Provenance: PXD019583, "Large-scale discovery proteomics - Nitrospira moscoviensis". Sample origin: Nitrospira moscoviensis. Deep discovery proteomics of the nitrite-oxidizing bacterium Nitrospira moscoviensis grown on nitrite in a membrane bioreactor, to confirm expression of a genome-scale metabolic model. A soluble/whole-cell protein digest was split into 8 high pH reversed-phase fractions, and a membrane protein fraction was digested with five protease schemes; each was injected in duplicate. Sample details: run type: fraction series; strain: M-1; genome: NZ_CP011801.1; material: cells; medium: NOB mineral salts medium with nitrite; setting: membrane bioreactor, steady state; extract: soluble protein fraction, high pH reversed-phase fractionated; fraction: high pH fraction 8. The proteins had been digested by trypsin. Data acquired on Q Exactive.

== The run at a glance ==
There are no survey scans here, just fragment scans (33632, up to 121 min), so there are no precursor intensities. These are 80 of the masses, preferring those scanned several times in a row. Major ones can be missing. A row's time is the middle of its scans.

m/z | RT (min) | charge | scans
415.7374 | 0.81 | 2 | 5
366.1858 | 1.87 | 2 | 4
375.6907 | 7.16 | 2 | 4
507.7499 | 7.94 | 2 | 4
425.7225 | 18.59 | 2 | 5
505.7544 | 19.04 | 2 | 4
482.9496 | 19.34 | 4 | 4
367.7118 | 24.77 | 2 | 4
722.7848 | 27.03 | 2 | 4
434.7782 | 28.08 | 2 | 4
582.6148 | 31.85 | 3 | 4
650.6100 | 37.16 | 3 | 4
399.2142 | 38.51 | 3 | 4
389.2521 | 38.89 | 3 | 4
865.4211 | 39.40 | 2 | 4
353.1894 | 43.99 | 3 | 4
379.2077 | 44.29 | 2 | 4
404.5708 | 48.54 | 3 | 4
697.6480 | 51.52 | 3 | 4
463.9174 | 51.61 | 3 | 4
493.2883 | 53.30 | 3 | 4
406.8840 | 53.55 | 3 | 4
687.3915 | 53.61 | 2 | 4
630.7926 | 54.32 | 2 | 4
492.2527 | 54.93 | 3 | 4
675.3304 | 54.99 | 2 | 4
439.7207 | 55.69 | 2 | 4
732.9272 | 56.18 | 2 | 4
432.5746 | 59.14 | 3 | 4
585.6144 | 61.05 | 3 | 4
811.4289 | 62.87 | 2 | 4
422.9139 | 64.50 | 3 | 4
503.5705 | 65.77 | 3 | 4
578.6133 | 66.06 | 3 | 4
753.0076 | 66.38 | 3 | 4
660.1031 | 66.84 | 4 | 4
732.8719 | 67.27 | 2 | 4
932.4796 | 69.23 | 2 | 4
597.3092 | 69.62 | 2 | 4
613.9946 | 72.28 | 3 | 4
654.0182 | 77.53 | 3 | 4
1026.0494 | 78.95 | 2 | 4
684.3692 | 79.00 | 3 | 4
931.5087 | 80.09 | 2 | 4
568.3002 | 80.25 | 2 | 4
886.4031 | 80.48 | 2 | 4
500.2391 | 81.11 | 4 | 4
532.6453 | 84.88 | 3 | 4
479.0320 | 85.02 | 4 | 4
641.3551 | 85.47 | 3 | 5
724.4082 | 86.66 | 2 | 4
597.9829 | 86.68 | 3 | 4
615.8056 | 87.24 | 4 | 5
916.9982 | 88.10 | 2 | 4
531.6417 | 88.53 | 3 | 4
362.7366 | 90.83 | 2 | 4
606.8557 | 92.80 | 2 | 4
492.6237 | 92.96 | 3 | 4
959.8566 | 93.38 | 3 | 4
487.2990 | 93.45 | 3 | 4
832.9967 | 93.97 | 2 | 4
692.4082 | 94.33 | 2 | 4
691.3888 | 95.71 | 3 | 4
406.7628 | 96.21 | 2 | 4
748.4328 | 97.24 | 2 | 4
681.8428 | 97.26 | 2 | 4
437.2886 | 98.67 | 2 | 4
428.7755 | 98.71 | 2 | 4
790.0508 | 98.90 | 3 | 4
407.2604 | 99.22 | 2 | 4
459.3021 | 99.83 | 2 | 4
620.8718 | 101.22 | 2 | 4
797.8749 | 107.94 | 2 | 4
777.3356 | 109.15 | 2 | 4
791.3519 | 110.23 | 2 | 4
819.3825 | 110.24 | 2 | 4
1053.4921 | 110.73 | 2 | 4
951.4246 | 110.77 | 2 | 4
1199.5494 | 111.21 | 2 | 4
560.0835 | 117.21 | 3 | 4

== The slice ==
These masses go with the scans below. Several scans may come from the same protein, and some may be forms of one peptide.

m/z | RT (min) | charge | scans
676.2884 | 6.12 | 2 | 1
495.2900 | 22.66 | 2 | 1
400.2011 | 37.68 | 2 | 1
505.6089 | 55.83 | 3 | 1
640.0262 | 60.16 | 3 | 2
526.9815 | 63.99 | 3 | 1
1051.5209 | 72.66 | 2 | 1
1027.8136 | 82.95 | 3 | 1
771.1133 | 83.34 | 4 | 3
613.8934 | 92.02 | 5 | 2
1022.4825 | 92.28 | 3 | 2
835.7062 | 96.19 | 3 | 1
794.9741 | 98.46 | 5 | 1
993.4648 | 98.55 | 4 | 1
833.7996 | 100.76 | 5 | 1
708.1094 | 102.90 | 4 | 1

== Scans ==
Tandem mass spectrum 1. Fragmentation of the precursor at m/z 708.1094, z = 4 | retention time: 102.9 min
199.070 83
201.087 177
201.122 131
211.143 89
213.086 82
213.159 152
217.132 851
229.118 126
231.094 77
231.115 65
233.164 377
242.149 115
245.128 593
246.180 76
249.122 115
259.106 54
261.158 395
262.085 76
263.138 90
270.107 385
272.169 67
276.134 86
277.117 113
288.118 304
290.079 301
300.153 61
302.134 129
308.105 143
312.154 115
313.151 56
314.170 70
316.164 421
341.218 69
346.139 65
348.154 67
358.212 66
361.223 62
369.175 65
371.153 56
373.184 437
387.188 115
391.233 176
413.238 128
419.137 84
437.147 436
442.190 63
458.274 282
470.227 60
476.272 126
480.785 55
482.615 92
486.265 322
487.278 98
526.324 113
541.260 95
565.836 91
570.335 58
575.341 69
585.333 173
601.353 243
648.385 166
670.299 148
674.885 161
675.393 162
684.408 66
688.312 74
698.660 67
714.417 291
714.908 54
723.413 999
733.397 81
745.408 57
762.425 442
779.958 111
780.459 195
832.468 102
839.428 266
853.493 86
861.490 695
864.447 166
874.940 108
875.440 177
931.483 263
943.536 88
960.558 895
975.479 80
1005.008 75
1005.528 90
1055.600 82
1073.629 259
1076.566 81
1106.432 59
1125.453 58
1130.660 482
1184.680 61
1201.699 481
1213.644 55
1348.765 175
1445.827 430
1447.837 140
Marked peaks:
391.23: y3
648.39: y5
762.43: y6
861.49: y7
960.56: y8
480.79: y8^2
1073.63: y9
1130.66: y10
565.84: y10^2
1201.70: y11
601.35: y11^2
1348.77: y12
674.89: y12^2
1445.83: y13
723.41: y13^2
482.62: y13^3
779.96: y14^2
853.49: y15^2
288.12: b3
387.19: b4
688.31: b7
745.41: y6-NH3
943.54: y8-NH3
1184.68: y11-NH3
714.42: y13-H2O^2
714.91: y13-NH3^2
270.11: b3-H2O
369.18: b4-H2O
470.23: b5-H2O
541.26: b6-H2O
670.30: b7-H2O
1106.43: b10-H2O
201.09: internal AE
201.12: internal VT
211.14: internal LP
213.09: internal TE-H2O
217.13: internal PF-CO
229.12: internal EV
231.09: internal TE
233.16: internal FL-CO
242.15: internal AGI
245.13: internal PF
249.12: internal EF-CO
259.11: internal EF-H2O
261.16: internal FL
262.09: internal C(cam)E-CO
276.13: internal FAG
277.12: internal EF
290.08: internal C(cam)E
302.13: internal TAE
308.11: internal FC(cam)
316.16: internal PFA
341.22: internal AGIV
348.15: internal AEF
358.21: internal FLP
373.18: internal PFAG
419.14: internal EFC(cam)-H2O
437.15: internal EFC(cam)
585.33: internal PFAGIV
780.46: y14^2+i
First choice: GTEVTAEFC(cam)EFLPFAGIVVNTRPFK (very strong)
Protein: Rhamnogalacturonan lyase domain-containing protein (NITMOv2_3655, A0A0K2GHF5)
Probable second peptide in the scan: LVEAIIKPFKLDEVKDALLEIGIQGMTVTEVK/5 at m/z 708.80, with b2 213.16, y2 246.18, b4 413.24, y4 476.27, b5 526.32, y5 575.34, y8 864.45

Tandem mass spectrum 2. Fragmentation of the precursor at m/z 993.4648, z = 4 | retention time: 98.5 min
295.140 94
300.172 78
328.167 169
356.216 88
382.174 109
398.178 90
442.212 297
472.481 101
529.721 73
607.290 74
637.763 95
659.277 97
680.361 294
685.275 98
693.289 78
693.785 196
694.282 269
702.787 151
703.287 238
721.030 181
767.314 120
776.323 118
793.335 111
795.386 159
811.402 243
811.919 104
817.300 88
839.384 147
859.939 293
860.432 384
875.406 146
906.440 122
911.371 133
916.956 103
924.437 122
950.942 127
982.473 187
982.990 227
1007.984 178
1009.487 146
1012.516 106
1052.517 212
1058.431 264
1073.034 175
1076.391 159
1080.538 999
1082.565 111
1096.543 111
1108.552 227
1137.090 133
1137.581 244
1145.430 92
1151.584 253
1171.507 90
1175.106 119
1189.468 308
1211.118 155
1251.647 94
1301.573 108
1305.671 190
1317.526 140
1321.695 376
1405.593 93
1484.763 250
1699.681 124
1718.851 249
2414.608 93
Marked peaks:
680.36: y6
795.39: y7
924.44: y8
1052.52: y9
1151.58: y10
1321.70: y12
1484.76: y13
811.40: y14^2
1718.85: y15
859.94: y15^2
916.96: y16^2
982.47: y17^2
1080.54: y19^2
1137.09: y20^2
911.37: b7
1058.43: b8
529.72: b8^2
1189.47: b9
1317.53: b10
659.28: b10^2
702.79: b11^2
776.32: b12^2
693.79: b11-H2O^2
694.28: b11-NH3^2
767.31: b12-H2O^2
328.17: internal PVM
382.17: internal SFF
398.18: internal PHY
442.21: internal PVMN
703.29: b11^2+i
First choice: LQC(cam)DQHEFMQSFFLPVMNPHYAVVKEDGSFEIK (very strong)
Protein: Rhamnogalacturonan lyase domain-containing protein (NITMOv2_3655, A0A0K2GHF5)

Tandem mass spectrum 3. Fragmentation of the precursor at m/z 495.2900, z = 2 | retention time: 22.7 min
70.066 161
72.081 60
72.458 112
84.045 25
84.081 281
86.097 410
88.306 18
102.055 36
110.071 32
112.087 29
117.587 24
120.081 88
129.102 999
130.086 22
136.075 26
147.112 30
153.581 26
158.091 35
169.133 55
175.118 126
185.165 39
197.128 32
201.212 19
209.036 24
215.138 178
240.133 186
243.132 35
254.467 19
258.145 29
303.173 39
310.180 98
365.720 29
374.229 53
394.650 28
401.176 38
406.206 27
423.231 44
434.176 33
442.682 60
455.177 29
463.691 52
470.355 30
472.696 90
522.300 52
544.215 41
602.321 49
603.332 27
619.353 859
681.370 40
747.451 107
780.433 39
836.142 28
Marked peaks:
175.12: y1
423.23: y3
522.30: y4
619.35: y5
310.18: y5^2
747.45: y6
374.23: y6^2
243.13: b2
158.09: y1-NH3
406.21: y3-NH3
602.32: y5-NH3
215.14: a2
169.13: internal PV-CO
197.13: internal PV
240.13: internal EK-H2O
258.15: internal EK
70.07: imm P
72.08: imm V
84.05: imm E-H2O
84.08: imm K-NH3
86.10: imm L/I
102.06: imm E
112.09: imm R-NH3
120.08: imm F
First choice: LEKPVTFR (very strong)
Protein: Rhamnogalacturonan lyase domain-containing protein (NITMOv2_3655, A0A0K2GHF5)

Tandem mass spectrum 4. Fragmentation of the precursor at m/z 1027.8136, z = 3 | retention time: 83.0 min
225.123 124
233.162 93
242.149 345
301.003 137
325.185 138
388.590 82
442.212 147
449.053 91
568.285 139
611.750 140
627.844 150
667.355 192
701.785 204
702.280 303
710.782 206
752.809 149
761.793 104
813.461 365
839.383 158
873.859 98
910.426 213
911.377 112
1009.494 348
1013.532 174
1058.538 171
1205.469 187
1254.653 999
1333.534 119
Marked peaks:
813.46: y7
1058.54: y9
1254.65: y11
627.84: y11^2
242.15: b2
911.38: b7
1205.47: b9
1333.53: b10
710.78: b11^2
225.12: b2-NH3
701.79: b11-H2O^2
702.28: b11-NH3^2
442.21: internal PVMN
568.29: internal PHYAV
667.36: internal PHYAVV
First choice: LQC(cam)DQHEFM(ox)QSFFLPVMNPHYAVVK (strong)
Protein: Rhamnogalacturonan lyase domain-containing protein (NITMOv2_3655, A0A0K2GHF5)

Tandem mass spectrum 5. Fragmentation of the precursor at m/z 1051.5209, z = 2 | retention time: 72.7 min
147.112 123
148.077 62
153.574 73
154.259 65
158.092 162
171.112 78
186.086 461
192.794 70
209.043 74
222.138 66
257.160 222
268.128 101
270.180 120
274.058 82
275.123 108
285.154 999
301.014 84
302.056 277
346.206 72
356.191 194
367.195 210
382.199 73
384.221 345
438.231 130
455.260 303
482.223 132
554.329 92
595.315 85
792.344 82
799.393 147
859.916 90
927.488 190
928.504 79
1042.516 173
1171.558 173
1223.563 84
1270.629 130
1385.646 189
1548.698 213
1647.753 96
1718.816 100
Marked peaks:
147.11: y1
367.20: y3
482.22: y4
595.32: y5
799.39: y7
927.49: y8
1042.52: y9
1171.56: y10
1270.63: y11
1385.65: y12
1548.70: y13
1718.82: y15
859.92: y15^2
186.09: b2
285.15: b3
384.22: b4
455.26: b5
554.33: b6
268.13: b3-NH3
438.23: b5-NH3
158.09: a2
257.16: a3
171.11: internal AV
270.18: internal AVV
First choice: NAVVAVYDVEDKGFIDGYK (very strong)
Protein: Rhamnogalacturonan lyase domain-containing protein (NITMOv2_3655, A0A0K2GHF5)

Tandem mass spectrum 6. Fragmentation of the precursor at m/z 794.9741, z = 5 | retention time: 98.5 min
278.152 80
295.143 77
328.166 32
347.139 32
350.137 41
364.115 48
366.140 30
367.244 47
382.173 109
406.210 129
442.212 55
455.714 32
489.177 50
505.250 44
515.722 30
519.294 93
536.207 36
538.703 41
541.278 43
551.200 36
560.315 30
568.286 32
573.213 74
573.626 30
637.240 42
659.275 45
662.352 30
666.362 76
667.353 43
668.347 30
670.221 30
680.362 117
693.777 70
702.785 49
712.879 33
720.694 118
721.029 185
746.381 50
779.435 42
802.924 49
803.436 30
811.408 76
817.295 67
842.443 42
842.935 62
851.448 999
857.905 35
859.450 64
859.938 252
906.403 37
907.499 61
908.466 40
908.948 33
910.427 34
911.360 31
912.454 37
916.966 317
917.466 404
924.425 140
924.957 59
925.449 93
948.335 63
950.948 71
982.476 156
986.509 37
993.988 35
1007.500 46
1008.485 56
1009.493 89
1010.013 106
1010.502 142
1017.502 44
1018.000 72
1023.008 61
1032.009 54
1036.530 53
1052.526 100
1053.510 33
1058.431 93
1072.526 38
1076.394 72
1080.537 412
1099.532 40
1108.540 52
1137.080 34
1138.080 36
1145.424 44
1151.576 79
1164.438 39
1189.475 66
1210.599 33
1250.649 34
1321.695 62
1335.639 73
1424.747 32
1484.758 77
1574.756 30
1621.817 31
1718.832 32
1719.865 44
The same neutral mass as scan 2, at another charge and at about the same time. Recurring here: scan 2's y12, y13, y14^2, y15^2, y16^2, y17^2, y19^2 and y20^2.
Marked peaks:
680.36: y6
924.43: y8
1052.53: y9
1151.58: y10
1250.65: y11
1321.70: y12
1484.76: y13
1621.82: y14
811.41: y14^2
541.28: y14^3
859.94: y15^2
573.63: y15^3
916.97: y16^2
982.48: y17^2
1032.01: y18^2
1080.54: y19^2
720.69: y19^3
1137.08: y20^2
1210.60: y21^2
911.36: b7
1058.43: b8
1189.48: b9
659.28: b10^2
702.79: b11^2
906.40: b14^2
662.35: y6-H2O
1023.01: y18-H2O^2
1718.83: y29-H2O^2
693.78: b11-H2O^2
328.17: internal PVM
347.14: internal MQS
382.17: internal SFF
442.21: internal PVMN
568.29: internal PHYAV
667.35: internal PHYAVV
721.03: y19^3+i
917.47: y16^2+i
First choice: LQC(cam)DQHEFMQSFFLPVMNPHYAVVKEDGSFEIK (very strong)
Protein: Rhamnogalacturonan lyase domain-containing protein (NITMOv2_3655, A0A0K2GHF5)

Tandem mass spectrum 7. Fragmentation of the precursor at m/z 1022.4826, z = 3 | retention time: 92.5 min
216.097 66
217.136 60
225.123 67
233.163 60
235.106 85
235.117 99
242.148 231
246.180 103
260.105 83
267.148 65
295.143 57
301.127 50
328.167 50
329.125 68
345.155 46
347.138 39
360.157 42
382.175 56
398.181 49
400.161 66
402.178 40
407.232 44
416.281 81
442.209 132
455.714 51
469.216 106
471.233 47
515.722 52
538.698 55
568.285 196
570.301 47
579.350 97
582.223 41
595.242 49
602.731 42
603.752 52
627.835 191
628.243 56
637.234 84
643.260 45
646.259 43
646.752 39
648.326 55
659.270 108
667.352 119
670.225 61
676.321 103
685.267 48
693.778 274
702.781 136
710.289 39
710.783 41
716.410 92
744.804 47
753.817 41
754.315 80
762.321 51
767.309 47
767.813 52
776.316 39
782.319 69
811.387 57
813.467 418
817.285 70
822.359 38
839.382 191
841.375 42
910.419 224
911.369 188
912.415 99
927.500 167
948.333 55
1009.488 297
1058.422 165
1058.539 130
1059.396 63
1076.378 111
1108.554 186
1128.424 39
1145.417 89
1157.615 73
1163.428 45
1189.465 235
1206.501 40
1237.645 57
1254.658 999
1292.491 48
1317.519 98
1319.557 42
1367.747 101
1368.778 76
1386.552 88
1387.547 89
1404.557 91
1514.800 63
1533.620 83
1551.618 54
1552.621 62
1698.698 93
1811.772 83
Compared with scan 4, the neutral mass is about 15.99 Da lighter. Shared peaks include that scan's b2, b7, y7, y9, y11 and y11^2. Shifted by that mass, divided by the ion's charge: that scan's b9 to 1189.47, b10 to 1317.52, b11^2 to 702.78.
Marked peaks:
246.18: y2
416.28: y4
579.35: y5
716.41: y6
813.47: y7
407.23: y7^2
927.50: y8
1058.54: y9
1157.62: y10
1254.66: y11
627.84: y11^2
1367.75: y12
1514.80: y13
242.15: b2
402.18: b3
782.32: b6
911.37: b7
1058.42: b8
1189.47: b9
595.24: b9^2
1317.52: b10
659.27: b10^2
1404.56: b11
702.78: b11^2
1551.62: b12
776.32: b12^2
1698.70: b13
1811.77: b14
1237.65: y11-NH3
225.12: b2-NH3
628.24: b5-NH3
1386.55: b11-H2O
1387.55: b11-NH3
693.78: b11-H2O^2
1533.62: b12-H2O
767.31: b12-H2O^2
767.81: b12-NH3^2
216.10: internal QS
235.11: internal SF
235.12: internal PH
260.11: internal MQ
267.15: internal FF-CO
295.14: internal FF
301.13: internal HY
328.17: internal PVM
329.13: internal MQS-H2O
345.16: internal VMN
347.14: internal MQS
382.18: internal SFF
398.18: internal PHY
442.21: internal PVMN
469.22: internal PHYA
471.23: internal HYAV
568.29: internal PHYAV
667.35: internal PHYAVV
676.32: internal PVMNPH
1552.62: b12+i
First choice: LQC(cam)DQHEFMQSFFLPVMNPHYAVVK (very strong)
Protein: Rhamnogalacturonan lyase domain-containing protein (NITMOv2_3655, A0A0K2GHF5)

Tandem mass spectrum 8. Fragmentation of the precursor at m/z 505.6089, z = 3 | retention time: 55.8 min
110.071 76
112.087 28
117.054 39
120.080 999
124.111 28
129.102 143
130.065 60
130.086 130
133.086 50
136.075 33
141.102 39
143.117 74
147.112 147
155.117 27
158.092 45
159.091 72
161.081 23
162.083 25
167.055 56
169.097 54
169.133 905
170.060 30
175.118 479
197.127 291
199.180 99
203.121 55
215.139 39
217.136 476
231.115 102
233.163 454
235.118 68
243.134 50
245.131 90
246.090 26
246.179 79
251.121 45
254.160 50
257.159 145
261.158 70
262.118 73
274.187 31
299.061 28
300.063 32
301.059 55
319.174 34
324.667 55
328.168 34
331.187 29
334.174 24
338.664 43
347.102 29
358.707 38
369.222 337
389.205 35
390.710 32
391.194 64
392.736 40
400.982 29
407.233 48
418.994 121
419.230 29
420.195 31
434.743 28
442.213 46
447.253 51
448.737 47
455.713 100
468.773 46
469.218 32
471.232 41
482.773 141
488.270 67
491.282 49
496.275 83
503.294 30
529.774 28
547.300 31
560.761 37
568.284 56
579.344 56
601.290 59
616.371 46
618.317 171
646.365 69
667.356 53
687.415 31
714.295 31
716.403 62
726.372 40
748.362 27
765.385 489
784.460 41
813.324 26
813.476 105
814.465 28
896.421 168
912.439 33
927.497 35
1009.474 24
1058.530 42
Against scan 7, this peptide measures about 1550.62 Da lighter. Recurring here: scan 7's y2, y5, y6, y7^2, y8 and y9. Shifted by that mass: scan 7's b14 to 261.16 (b2 here).
Marked peaks:
147.11: y1
246.18: y2
579.34: y5
716.40: y6
358.71: y6^2
407.23: y7^2
927.50: y8
1058.53: y9
529.77: y9^2
261.16: b2
129.10: y1-H2O
130.09: y1-NH3
233.16: a2
328.17: internal PVM
334.17: internal YAV
442.21: internal PVMN
469.22: internal PHYA
471.23: internal HYAV
568.28: internal PHYAV
667.36: internal PHYAVV
110.07: imm H
120.08: imm F
136.08: imm Y
First choice: FLPVMNPHYAVVK (strong)
Protein: Rhamnogalacturonan lyase domain-containing protein (NITMOv2_3655, A0A0K2GHF5)

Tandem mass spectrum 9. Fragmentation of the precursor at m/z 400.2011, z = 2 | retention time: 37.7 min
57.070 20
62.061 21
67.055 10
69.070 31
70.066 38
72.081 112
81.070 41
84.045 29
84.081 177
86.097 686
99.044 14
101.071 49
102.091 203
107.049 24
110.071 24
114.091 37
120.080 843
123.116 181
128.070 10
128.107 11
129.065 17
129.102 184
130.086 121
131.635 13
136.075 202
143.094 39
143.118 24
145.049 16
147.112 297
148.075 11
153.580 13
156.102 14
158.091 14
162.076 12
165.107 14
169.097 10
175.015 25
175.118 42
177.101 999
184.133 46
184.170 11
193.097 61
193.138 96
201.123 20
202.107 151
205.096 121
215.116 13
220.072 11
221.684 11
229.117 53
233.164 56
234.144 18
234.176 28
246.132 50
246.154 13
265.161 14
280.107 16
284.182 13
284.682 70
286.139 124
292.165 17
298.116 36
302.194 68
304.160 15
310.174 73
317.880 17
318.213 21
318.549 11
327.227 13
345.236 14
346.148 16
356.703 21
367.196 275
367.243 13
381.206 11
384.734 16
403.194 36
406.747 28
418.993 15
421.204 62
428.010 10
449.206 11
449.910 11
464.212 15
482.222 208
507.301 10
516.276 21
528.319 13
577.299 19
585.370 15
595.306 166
Compared with scan 5, this peptide measures about 1302.64 Da lighter. Recurring here: scan 5's y1, y3, y4 and y5.
Marked peaks:
147.11: y1
310.17: y2
367.20: y3
482.22: y4
595.31: y5
205.10: b2
129.10: y1-H2O
130.09: y1-NH3
292.17: y2-H2O
464.21: y4-H2O
577.30: y5-H2O
177.10: a2
201.12: internal ID-CO
229.12: internal ID
286.14: internal IDG
84.08: imm K-NH3
86.10: imm L/I
120.08: imm F
136.08: imm Y
First choice: GFIDGYK (very strong)
Protein: Rhamnogalacturonan lyase domain-containing protein (NITMOv2_3655, A0A0K2GHF5)

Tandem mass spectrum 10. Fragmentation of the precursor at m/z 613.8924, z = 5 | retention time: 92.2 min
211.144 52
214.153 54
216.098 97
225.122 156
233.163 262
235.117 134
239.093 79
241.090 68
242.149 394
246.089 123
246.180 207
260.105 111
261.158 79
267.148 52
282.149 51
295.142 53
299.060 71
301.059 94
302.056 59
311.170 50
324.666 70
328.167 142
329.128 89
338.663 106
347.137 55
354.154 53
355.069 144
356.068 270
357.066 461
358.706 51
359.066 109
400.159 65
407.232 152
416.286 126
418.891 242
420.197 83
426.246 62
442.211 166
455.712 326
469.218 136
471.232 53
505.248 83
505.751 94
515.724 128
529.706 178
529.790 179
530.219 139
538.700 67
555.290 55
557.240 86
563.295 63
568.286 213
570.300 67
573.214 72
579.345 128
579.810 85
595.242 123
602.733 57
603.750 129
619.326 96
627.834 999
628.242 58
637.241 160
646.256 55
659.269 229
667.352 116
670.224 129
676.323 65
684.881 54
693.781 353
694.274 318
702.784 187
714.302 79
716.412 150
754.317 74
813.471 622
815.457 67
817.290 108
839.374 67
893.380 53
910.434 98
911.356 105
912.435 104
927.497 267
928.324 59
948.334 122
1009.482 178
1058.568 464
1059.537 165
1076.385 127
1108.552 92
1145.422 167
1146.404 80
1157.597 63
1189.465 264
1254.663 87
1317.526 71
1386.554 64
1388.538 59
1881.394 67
The same neutral mass as scan 7, in a different charge state and at about the same time. The peaks in common include scan 7's y4, y5, y6, y7^2, y8, y10, y11 and y11^2.
Marked peaks:
246.18: y2
416.29: y4
579.35: y5
716.41: y6
358.71: y6^2
407.23: y7^2
927.50: y8
1157.60: y10
1254.66: y11
627.83: y11^2
418.89: y11^3
242.15: b2
911.36: b7
1189.47: b9
595.24: b9^2
1317.53: b10
659.27: b10^2
702.78: b11^2
619.33: y11-NH3^2
225.12: b2-NH3
628.24: b5-NH3
1386.55: b11-H2O
693.78: b11-H2O^2
694.27: b11-NH3^2
214.15: a2
211.14: internal LP
216.10: internal QS
233.16: internal FL-CO
235.12: internal PH
246.09: internal MN
260.11: internal MQ
261.16: internal FL
267.15: internal FF-CO
295.14: internal FF
328.17: internal PVM
329.13: internal MQS-H2O
347.14: internal MQS
442.21: internal PVMN
469.22: internal PHYA
471.23: internal HYAV
568.29: internal PHYAV
667.35: internal PHYAVV
676.32: internal PVMNPH
First choice: LQC(cam)DQHEFMQSFFLPVMNPHYAVVK (very strong)
Protein: Rhamnogalacturonan lyase domain-containing protein (NITMOv2_3655, A0A0K2GHF5)

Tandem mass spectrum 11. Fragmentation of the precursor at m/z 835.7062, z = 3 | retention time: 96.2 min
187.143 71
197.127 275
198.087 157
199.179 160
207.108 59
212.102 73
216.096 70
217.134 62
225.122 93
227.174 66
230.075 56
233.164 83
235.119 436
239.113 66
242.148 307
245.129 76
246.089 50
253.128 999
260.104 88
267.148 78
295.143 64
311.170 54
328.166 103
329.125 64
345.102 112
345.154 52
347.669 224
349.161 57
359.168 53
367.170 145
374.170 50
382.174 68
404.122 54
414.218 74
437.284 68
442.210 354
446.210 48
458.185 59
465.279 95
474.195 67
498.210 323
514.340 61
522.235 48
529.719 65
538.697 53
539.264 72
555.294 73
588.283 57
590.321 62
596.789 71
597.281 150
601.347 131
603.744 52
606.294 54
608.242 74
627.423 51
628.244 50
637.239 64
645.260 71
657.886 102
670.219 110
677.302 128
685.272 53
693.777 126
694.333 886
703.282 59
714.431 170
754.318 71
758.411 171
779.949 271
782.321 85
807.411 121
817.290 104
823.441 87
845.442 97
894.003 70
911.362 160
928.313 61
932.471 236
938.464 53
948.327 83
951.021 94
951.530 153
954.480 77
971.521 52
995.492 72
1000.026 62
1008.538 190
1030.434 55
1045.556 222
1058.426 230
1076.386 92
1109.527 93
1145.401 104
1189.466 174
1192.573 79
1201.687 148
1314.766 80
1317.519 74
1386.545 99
Relative to scan 10, this peptide measures about 560.33 Da lighter. Shared peaks include that scan's b2, b7, b9 and b10. Shifted by that mass, divided by the ion's charge: that scan's y8 to 367.17 (y3 here), y10 to 597.28 (y5 here), y11 to 694.33 (y6 here), y11^2 to 347.67 (y6^2 here).
Marked peaks:
253.13: y2
367.17: y3
498.21: y4
597.28: y5
694.33: y6
347.67: y6^2
807.41: y7
954.48: y8
242.15: b2
645.26: b5
782.32: b6
911.36: b7
1058.43: b8
529.72: b8^2
1189.47: b9
1317.52: b10
235.12: y2-H2O
349.16: y3-H2O
677.30: y6-NH3
225.12: b2-NH3
1386.55: b11-H2O
693.78: b11-H2O^2
1030.43: a8
328.17: internal PVM
345.15: internal VMN
382.17: internal SFF
404.12: internal QC(cam)D
442.21: internal PVMN
539.26: internal PVMNP
First choice: LQC(cam)DQHEFMQSFFLPVMNPH (very strong)
Protein: Rhamnogalacturonan lyase domain-containing protein (NITMOv2_3655, A0A0K2GHF5)

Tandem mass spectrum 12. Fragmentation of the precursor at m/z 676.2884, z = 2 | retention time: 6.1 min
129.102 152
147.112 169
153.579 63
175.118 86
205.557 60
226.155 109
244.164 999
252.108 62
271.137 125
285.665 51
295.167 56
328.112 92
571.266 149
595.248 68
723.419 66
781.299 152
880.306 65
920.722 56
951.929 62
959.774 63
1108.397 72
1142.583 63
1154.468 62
Marked peaks:
147.11: y1
244.16: y2
571.27: y5
595.25: b5
781.30: b7
1108.40: b10
129.10: y1-H2O
226.16: y2-H2O
252.11: internal NH
328.11: internal DPD
First choice: VENHDADPDDPK (strong)
Protein: Rhamnogalacturonan lyase domain-containing protein (NITMOv2_3655, A0A0K2GHF5)

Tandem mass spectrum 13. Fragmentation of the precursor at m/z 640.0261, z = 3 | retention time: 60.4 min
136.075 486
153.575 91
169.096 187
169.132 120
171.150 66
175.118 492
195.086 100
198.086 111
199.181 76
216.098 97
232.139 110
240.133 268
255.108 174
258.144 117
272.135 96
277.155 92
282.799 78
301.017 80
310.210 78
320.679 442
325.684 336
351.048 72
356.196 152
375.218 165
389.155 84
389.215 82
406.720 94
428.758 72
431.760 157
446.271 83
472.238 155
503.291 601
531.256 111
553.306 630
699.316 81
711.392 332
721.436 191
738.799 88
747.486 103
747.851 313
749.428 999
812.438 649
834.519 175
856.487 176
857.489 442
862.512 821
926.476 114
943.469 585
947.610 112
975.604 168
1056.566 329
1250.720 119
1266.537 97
Marked peaks:
175.12: y1
446.27: y4
503.29: y5
320.68: y6^2
711.39: y7
356.20: y7^2
812.44: y8
406.72: y8^2
943.47: y9
472.24: y9^2
1056.57: y10
272.14: b2
553.31: b5
277.16: b5^2
325.68: b6^2
749.43: b7
375.22: b7^2
862.51: b8
431.76: b8^2
975.60: b9
255.11: b2-NH3
721.44: a7
834.52: a8
169.10: internal PA
195.09: internal HG
240.13: internal GTV-H2O
258.14: internal GTV
310.21: internal LPV
First choice: DRPALPVIIMTAHGTVAR (very strong)
Protein: Acetoacetate metabolism regulatory protein AtoC (atoC, A0A0K2GID8)

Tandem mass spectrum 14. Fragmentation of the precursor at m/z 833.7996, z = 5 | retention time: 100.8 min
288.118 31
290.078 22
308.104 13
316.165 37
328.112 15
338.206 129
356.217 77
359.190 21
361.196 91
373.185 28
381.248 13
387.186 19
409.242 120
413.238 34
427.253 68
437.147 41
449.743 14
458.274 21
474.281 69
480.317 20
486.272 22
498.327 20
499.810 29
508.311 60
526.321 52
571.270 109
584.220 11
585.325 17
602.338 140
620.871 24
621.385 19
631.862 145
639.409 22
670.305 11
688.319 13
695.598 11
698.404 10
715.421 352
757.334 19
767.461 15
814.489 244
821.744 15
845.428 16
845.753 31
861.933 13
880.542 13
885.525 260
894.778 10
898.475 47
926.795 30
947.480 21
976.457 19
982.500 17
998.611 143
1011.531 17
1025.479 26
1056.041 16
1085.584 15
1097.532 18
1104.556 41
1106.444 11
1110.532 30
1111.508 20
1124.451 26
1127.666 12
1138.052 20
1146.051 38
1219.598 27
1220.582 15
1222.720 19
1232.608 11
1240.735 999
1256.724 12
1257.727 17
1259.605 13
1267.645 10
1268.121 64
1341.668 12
Marked peaks:
359.19: y3
571.27: y5
757.33: y7
1232.61: y22^2
1268.12: y23^2
845.75: y23^3
1341.67: y24^2
894.78: y24^3
1259.61: y33^3
288.12: b3
387.19: b4
688.32: b7
1124.45: b10
1220.58: b22^2
670.31: b7-H2O
1106.44: b10-H2O
First choice: GTEVTAEFC(cam)EFLPFAGIVVN(deam)TRPFKVENHDADPDDPK via the M+2 peak (weak) / GTEVTAEFC(cam)EFLPFAGIVVNTRPFKVEN(deam)HDADPDDPK via the M+2 peak (very weak) / GTEVTAEFC(cam)EFLPFAGIVVNTRPFKVENHDADPDDPK via the M+3 peak (very weak)
The extra dalton could be deamidation or an isotope peak.
Protein: Rhamnogalacturonan lyase domain-containing protein (NITMOv2_3655, A0A0K2GHF5)

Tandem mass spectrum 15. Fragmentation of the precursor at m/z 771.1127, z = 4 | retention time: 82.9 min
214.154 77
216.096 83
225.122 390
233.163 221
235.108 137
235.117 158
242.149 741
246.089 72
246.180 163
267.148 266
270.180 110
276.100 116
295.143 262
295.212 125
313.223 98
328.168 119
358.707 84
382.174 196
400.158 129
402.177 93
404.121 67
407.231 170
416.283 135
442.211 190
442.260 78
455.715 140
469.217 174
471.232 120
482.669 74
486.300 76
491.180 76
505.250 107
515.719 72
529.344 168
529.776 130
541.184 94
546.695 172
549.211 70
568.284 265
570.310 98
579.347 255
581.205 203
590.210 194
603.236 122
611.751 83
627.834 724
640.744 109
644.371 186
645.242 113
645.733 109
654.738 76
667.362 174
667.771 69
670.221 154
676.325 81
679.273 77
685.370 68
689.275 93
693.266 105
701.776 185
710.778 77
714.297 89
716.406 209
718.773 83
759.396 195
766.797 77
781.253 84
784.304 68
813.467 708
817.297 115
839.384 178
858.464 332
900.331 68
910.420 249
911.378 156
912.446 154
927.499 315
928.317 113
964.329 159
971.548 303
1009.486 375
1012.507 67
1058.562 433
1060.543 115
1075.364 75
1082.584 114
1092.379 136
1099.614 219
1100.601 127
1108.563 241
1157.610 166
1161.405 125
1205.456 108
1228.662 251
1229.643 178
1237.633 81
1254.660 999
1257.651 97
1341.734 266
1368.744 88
Same neutral mass as scan 4, in a different charge state and at about the same time. The peaks in common include scan 4's b2, b7, b9, b11^2, y7, y11 and y11^2.
Marked peaks:
246.18: y2
416.28: y4
579.35: y5
716.41: y6
358.71: y6^2
813.47: y7
407.23: y7^2
927.50: y8
529.78: y9^2
1157.61: y10
1254.66: y11
627.83: y11^2
1012.51: y17^2
242.15: b2
402.18: b3
911.38: b7
1205.46: b9
603.24: b9^2
710.78: b11^2
784.30: b12^2
1237.63: y11-NH3
225.12: b2-NH3
701.78: b11-H2O^2
214.15: a2
270.18: internal AVV
328.17: internal PVM
382.17: internal SFF
404.12: internal QC(cam)D
442.21: internal PVMN
469.22: internal PHYA
471.23: internal HYAV
568.28: internal PHYAV
676.33: internal PVMNPH
First choice: LQC(cam)DQHEFM(ox)QSFFLPVMNPHYAVVK (very strong)
Protein: Rhamnogalacturonan lyase domain-containing protein (NITMOv2_3655, A0A0K2GHF5)

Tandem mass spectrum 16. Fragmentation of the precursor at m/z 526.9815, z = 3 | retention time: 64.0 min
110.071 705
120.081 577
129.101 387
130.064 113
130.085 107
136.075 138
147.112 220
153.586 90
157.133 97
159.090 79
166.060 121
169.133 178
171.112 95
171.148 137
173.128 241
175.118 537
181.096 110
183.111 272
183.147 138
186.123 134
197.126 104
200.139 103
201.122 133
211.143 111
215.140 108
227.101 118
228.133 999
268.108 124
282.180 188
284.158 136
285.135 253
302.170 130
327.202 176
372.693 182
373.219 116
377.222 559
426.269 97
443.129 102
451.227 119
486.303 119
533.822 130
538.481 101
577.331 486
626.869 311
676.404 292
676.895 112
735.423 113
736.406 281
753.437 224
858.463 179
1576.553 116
Marked peaks:
175.12: y1
753.44: y6
377.22: y6^2
533.82: y9^2
577.33: y10^2
626.87: y11^2
676.40: y12^2
228.13: b2
327.20: b3
426.27: b4
735.42: y6-H2O
736.41: y6-NH3
200.14: a2
284.16: internal SLT-H2O
302.17: internal SLT
First choice: LNVVSLTVPPLRDR (strong)
Protein: Acetoacetate metabolism regulatory protein AtoC (atoC, A0A0K2GID8)

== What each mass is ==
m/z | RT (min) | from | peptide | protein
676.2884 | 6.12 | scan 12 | VENHDADPDDPK | Rhamnogalacturonan lyase domain-containing protein (A0A0K2GHF5)
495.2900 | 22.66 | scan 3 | LEKPVTFR | Rhamnogalacturonan lyase domain-containing protein (A0A0K2GHF5)
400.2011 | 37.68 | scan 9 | GFIDGYK | Rhamnogalacturonan lyase domain-containing protein (A0A0K2GHF5)
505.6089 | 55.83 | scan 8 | FLPVMNPHYAVVK | Rhamnogalacturonan lyase domain-containing protein (A0A0K2GHF5)
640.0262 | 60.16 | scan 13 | DRPALPVIIMTAHGTVAR | atoC
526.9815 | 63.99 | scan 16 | LNVVSLTVPPLRDR | atoC
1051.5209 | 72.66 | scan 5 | NAVVAVYDVEDKGFIDGYK | Rhamnogalacturonan lyase domain-containing protein (A0A0K2GHF5)
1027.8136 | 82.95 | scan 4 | LQC(cam)DQHEFM(ox)QSFFLPVMNPHYAVVK | Rhamnogalacturonan lyase domain-containing protein (A0A0K2GHF5)
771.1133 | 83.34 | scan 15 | LQC(cam)DQHEFM(ox)QSFFLPVMNPHYAVVK | Rhamnogalacturonan lyase domain-containing protein (A0A0K2GHF5)
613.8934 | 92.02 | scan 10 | LQC(cam)DQHEFMQSFFLPVMNPHYAVVK | Rhamnogalacturonan lyase domain-containing protein (A0A0K2GHF5)
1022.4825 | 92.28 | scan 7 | LQC(cam)DQHEFMQSFFLPVMNPHYAVVK | Rhamnogalacturonan lyase domain-containing protein (A0A0K2GHF5)
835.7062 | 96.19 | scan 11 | LQC(cam)DQHEFMQSFFLPVMNPH | Rhamnogalacturonan lyase domain-containing protein (A0A0K2GHF5)
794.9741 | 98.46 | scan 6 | LQC(cam)DQHEFMQSFFLPVMNPHYAVVKEDGSFEIK | Rhamnogalacturonan lyase domain-containing protein (A0A0K2GHF5)
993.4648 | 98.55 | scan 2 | LQC(cam)DQHEFMQSFFLPVMNPHYAVVKEDGSFEIK | Rhamnogalacturonan lyase domain-containing protein (A0A0K2GHF5)
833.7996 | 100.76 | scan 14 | GTEVTAEFC(cam)EFLPFAGIVVN(deam)TRPFKVENHDADPDDPK via the M+2 peak (uncertain) | Rhamnogalacturonan lyase domain-containing protein (A0A0K2GHF5)
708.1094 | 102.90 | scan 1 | GTEVTAEFC(cam)EFLPFAGIVVNTRPFK | Rhamnogalacturonan lyase domain-containing protein (A0A0K2GHF5)

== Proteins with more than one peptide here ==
- Scans 1, 2, 3, 4, 5, 6, 7, 8, 9, 10, 11, 12, 14 and 15: 10 peptides of Rhamnogalacturonan lyase domain-containing protein (NITMOv2_3655, A0A0K2GHF5). These scans cover residues 85-140, 174-181 and 192-224 of its 265 residues.
- Scans 13 and 16: 2 peptides of Acetoacetate metabolism regulatory protein AtoC (atoC, A0A0K2GID8). These scans cover residues 71-88 and 302-315 of its 451 residues.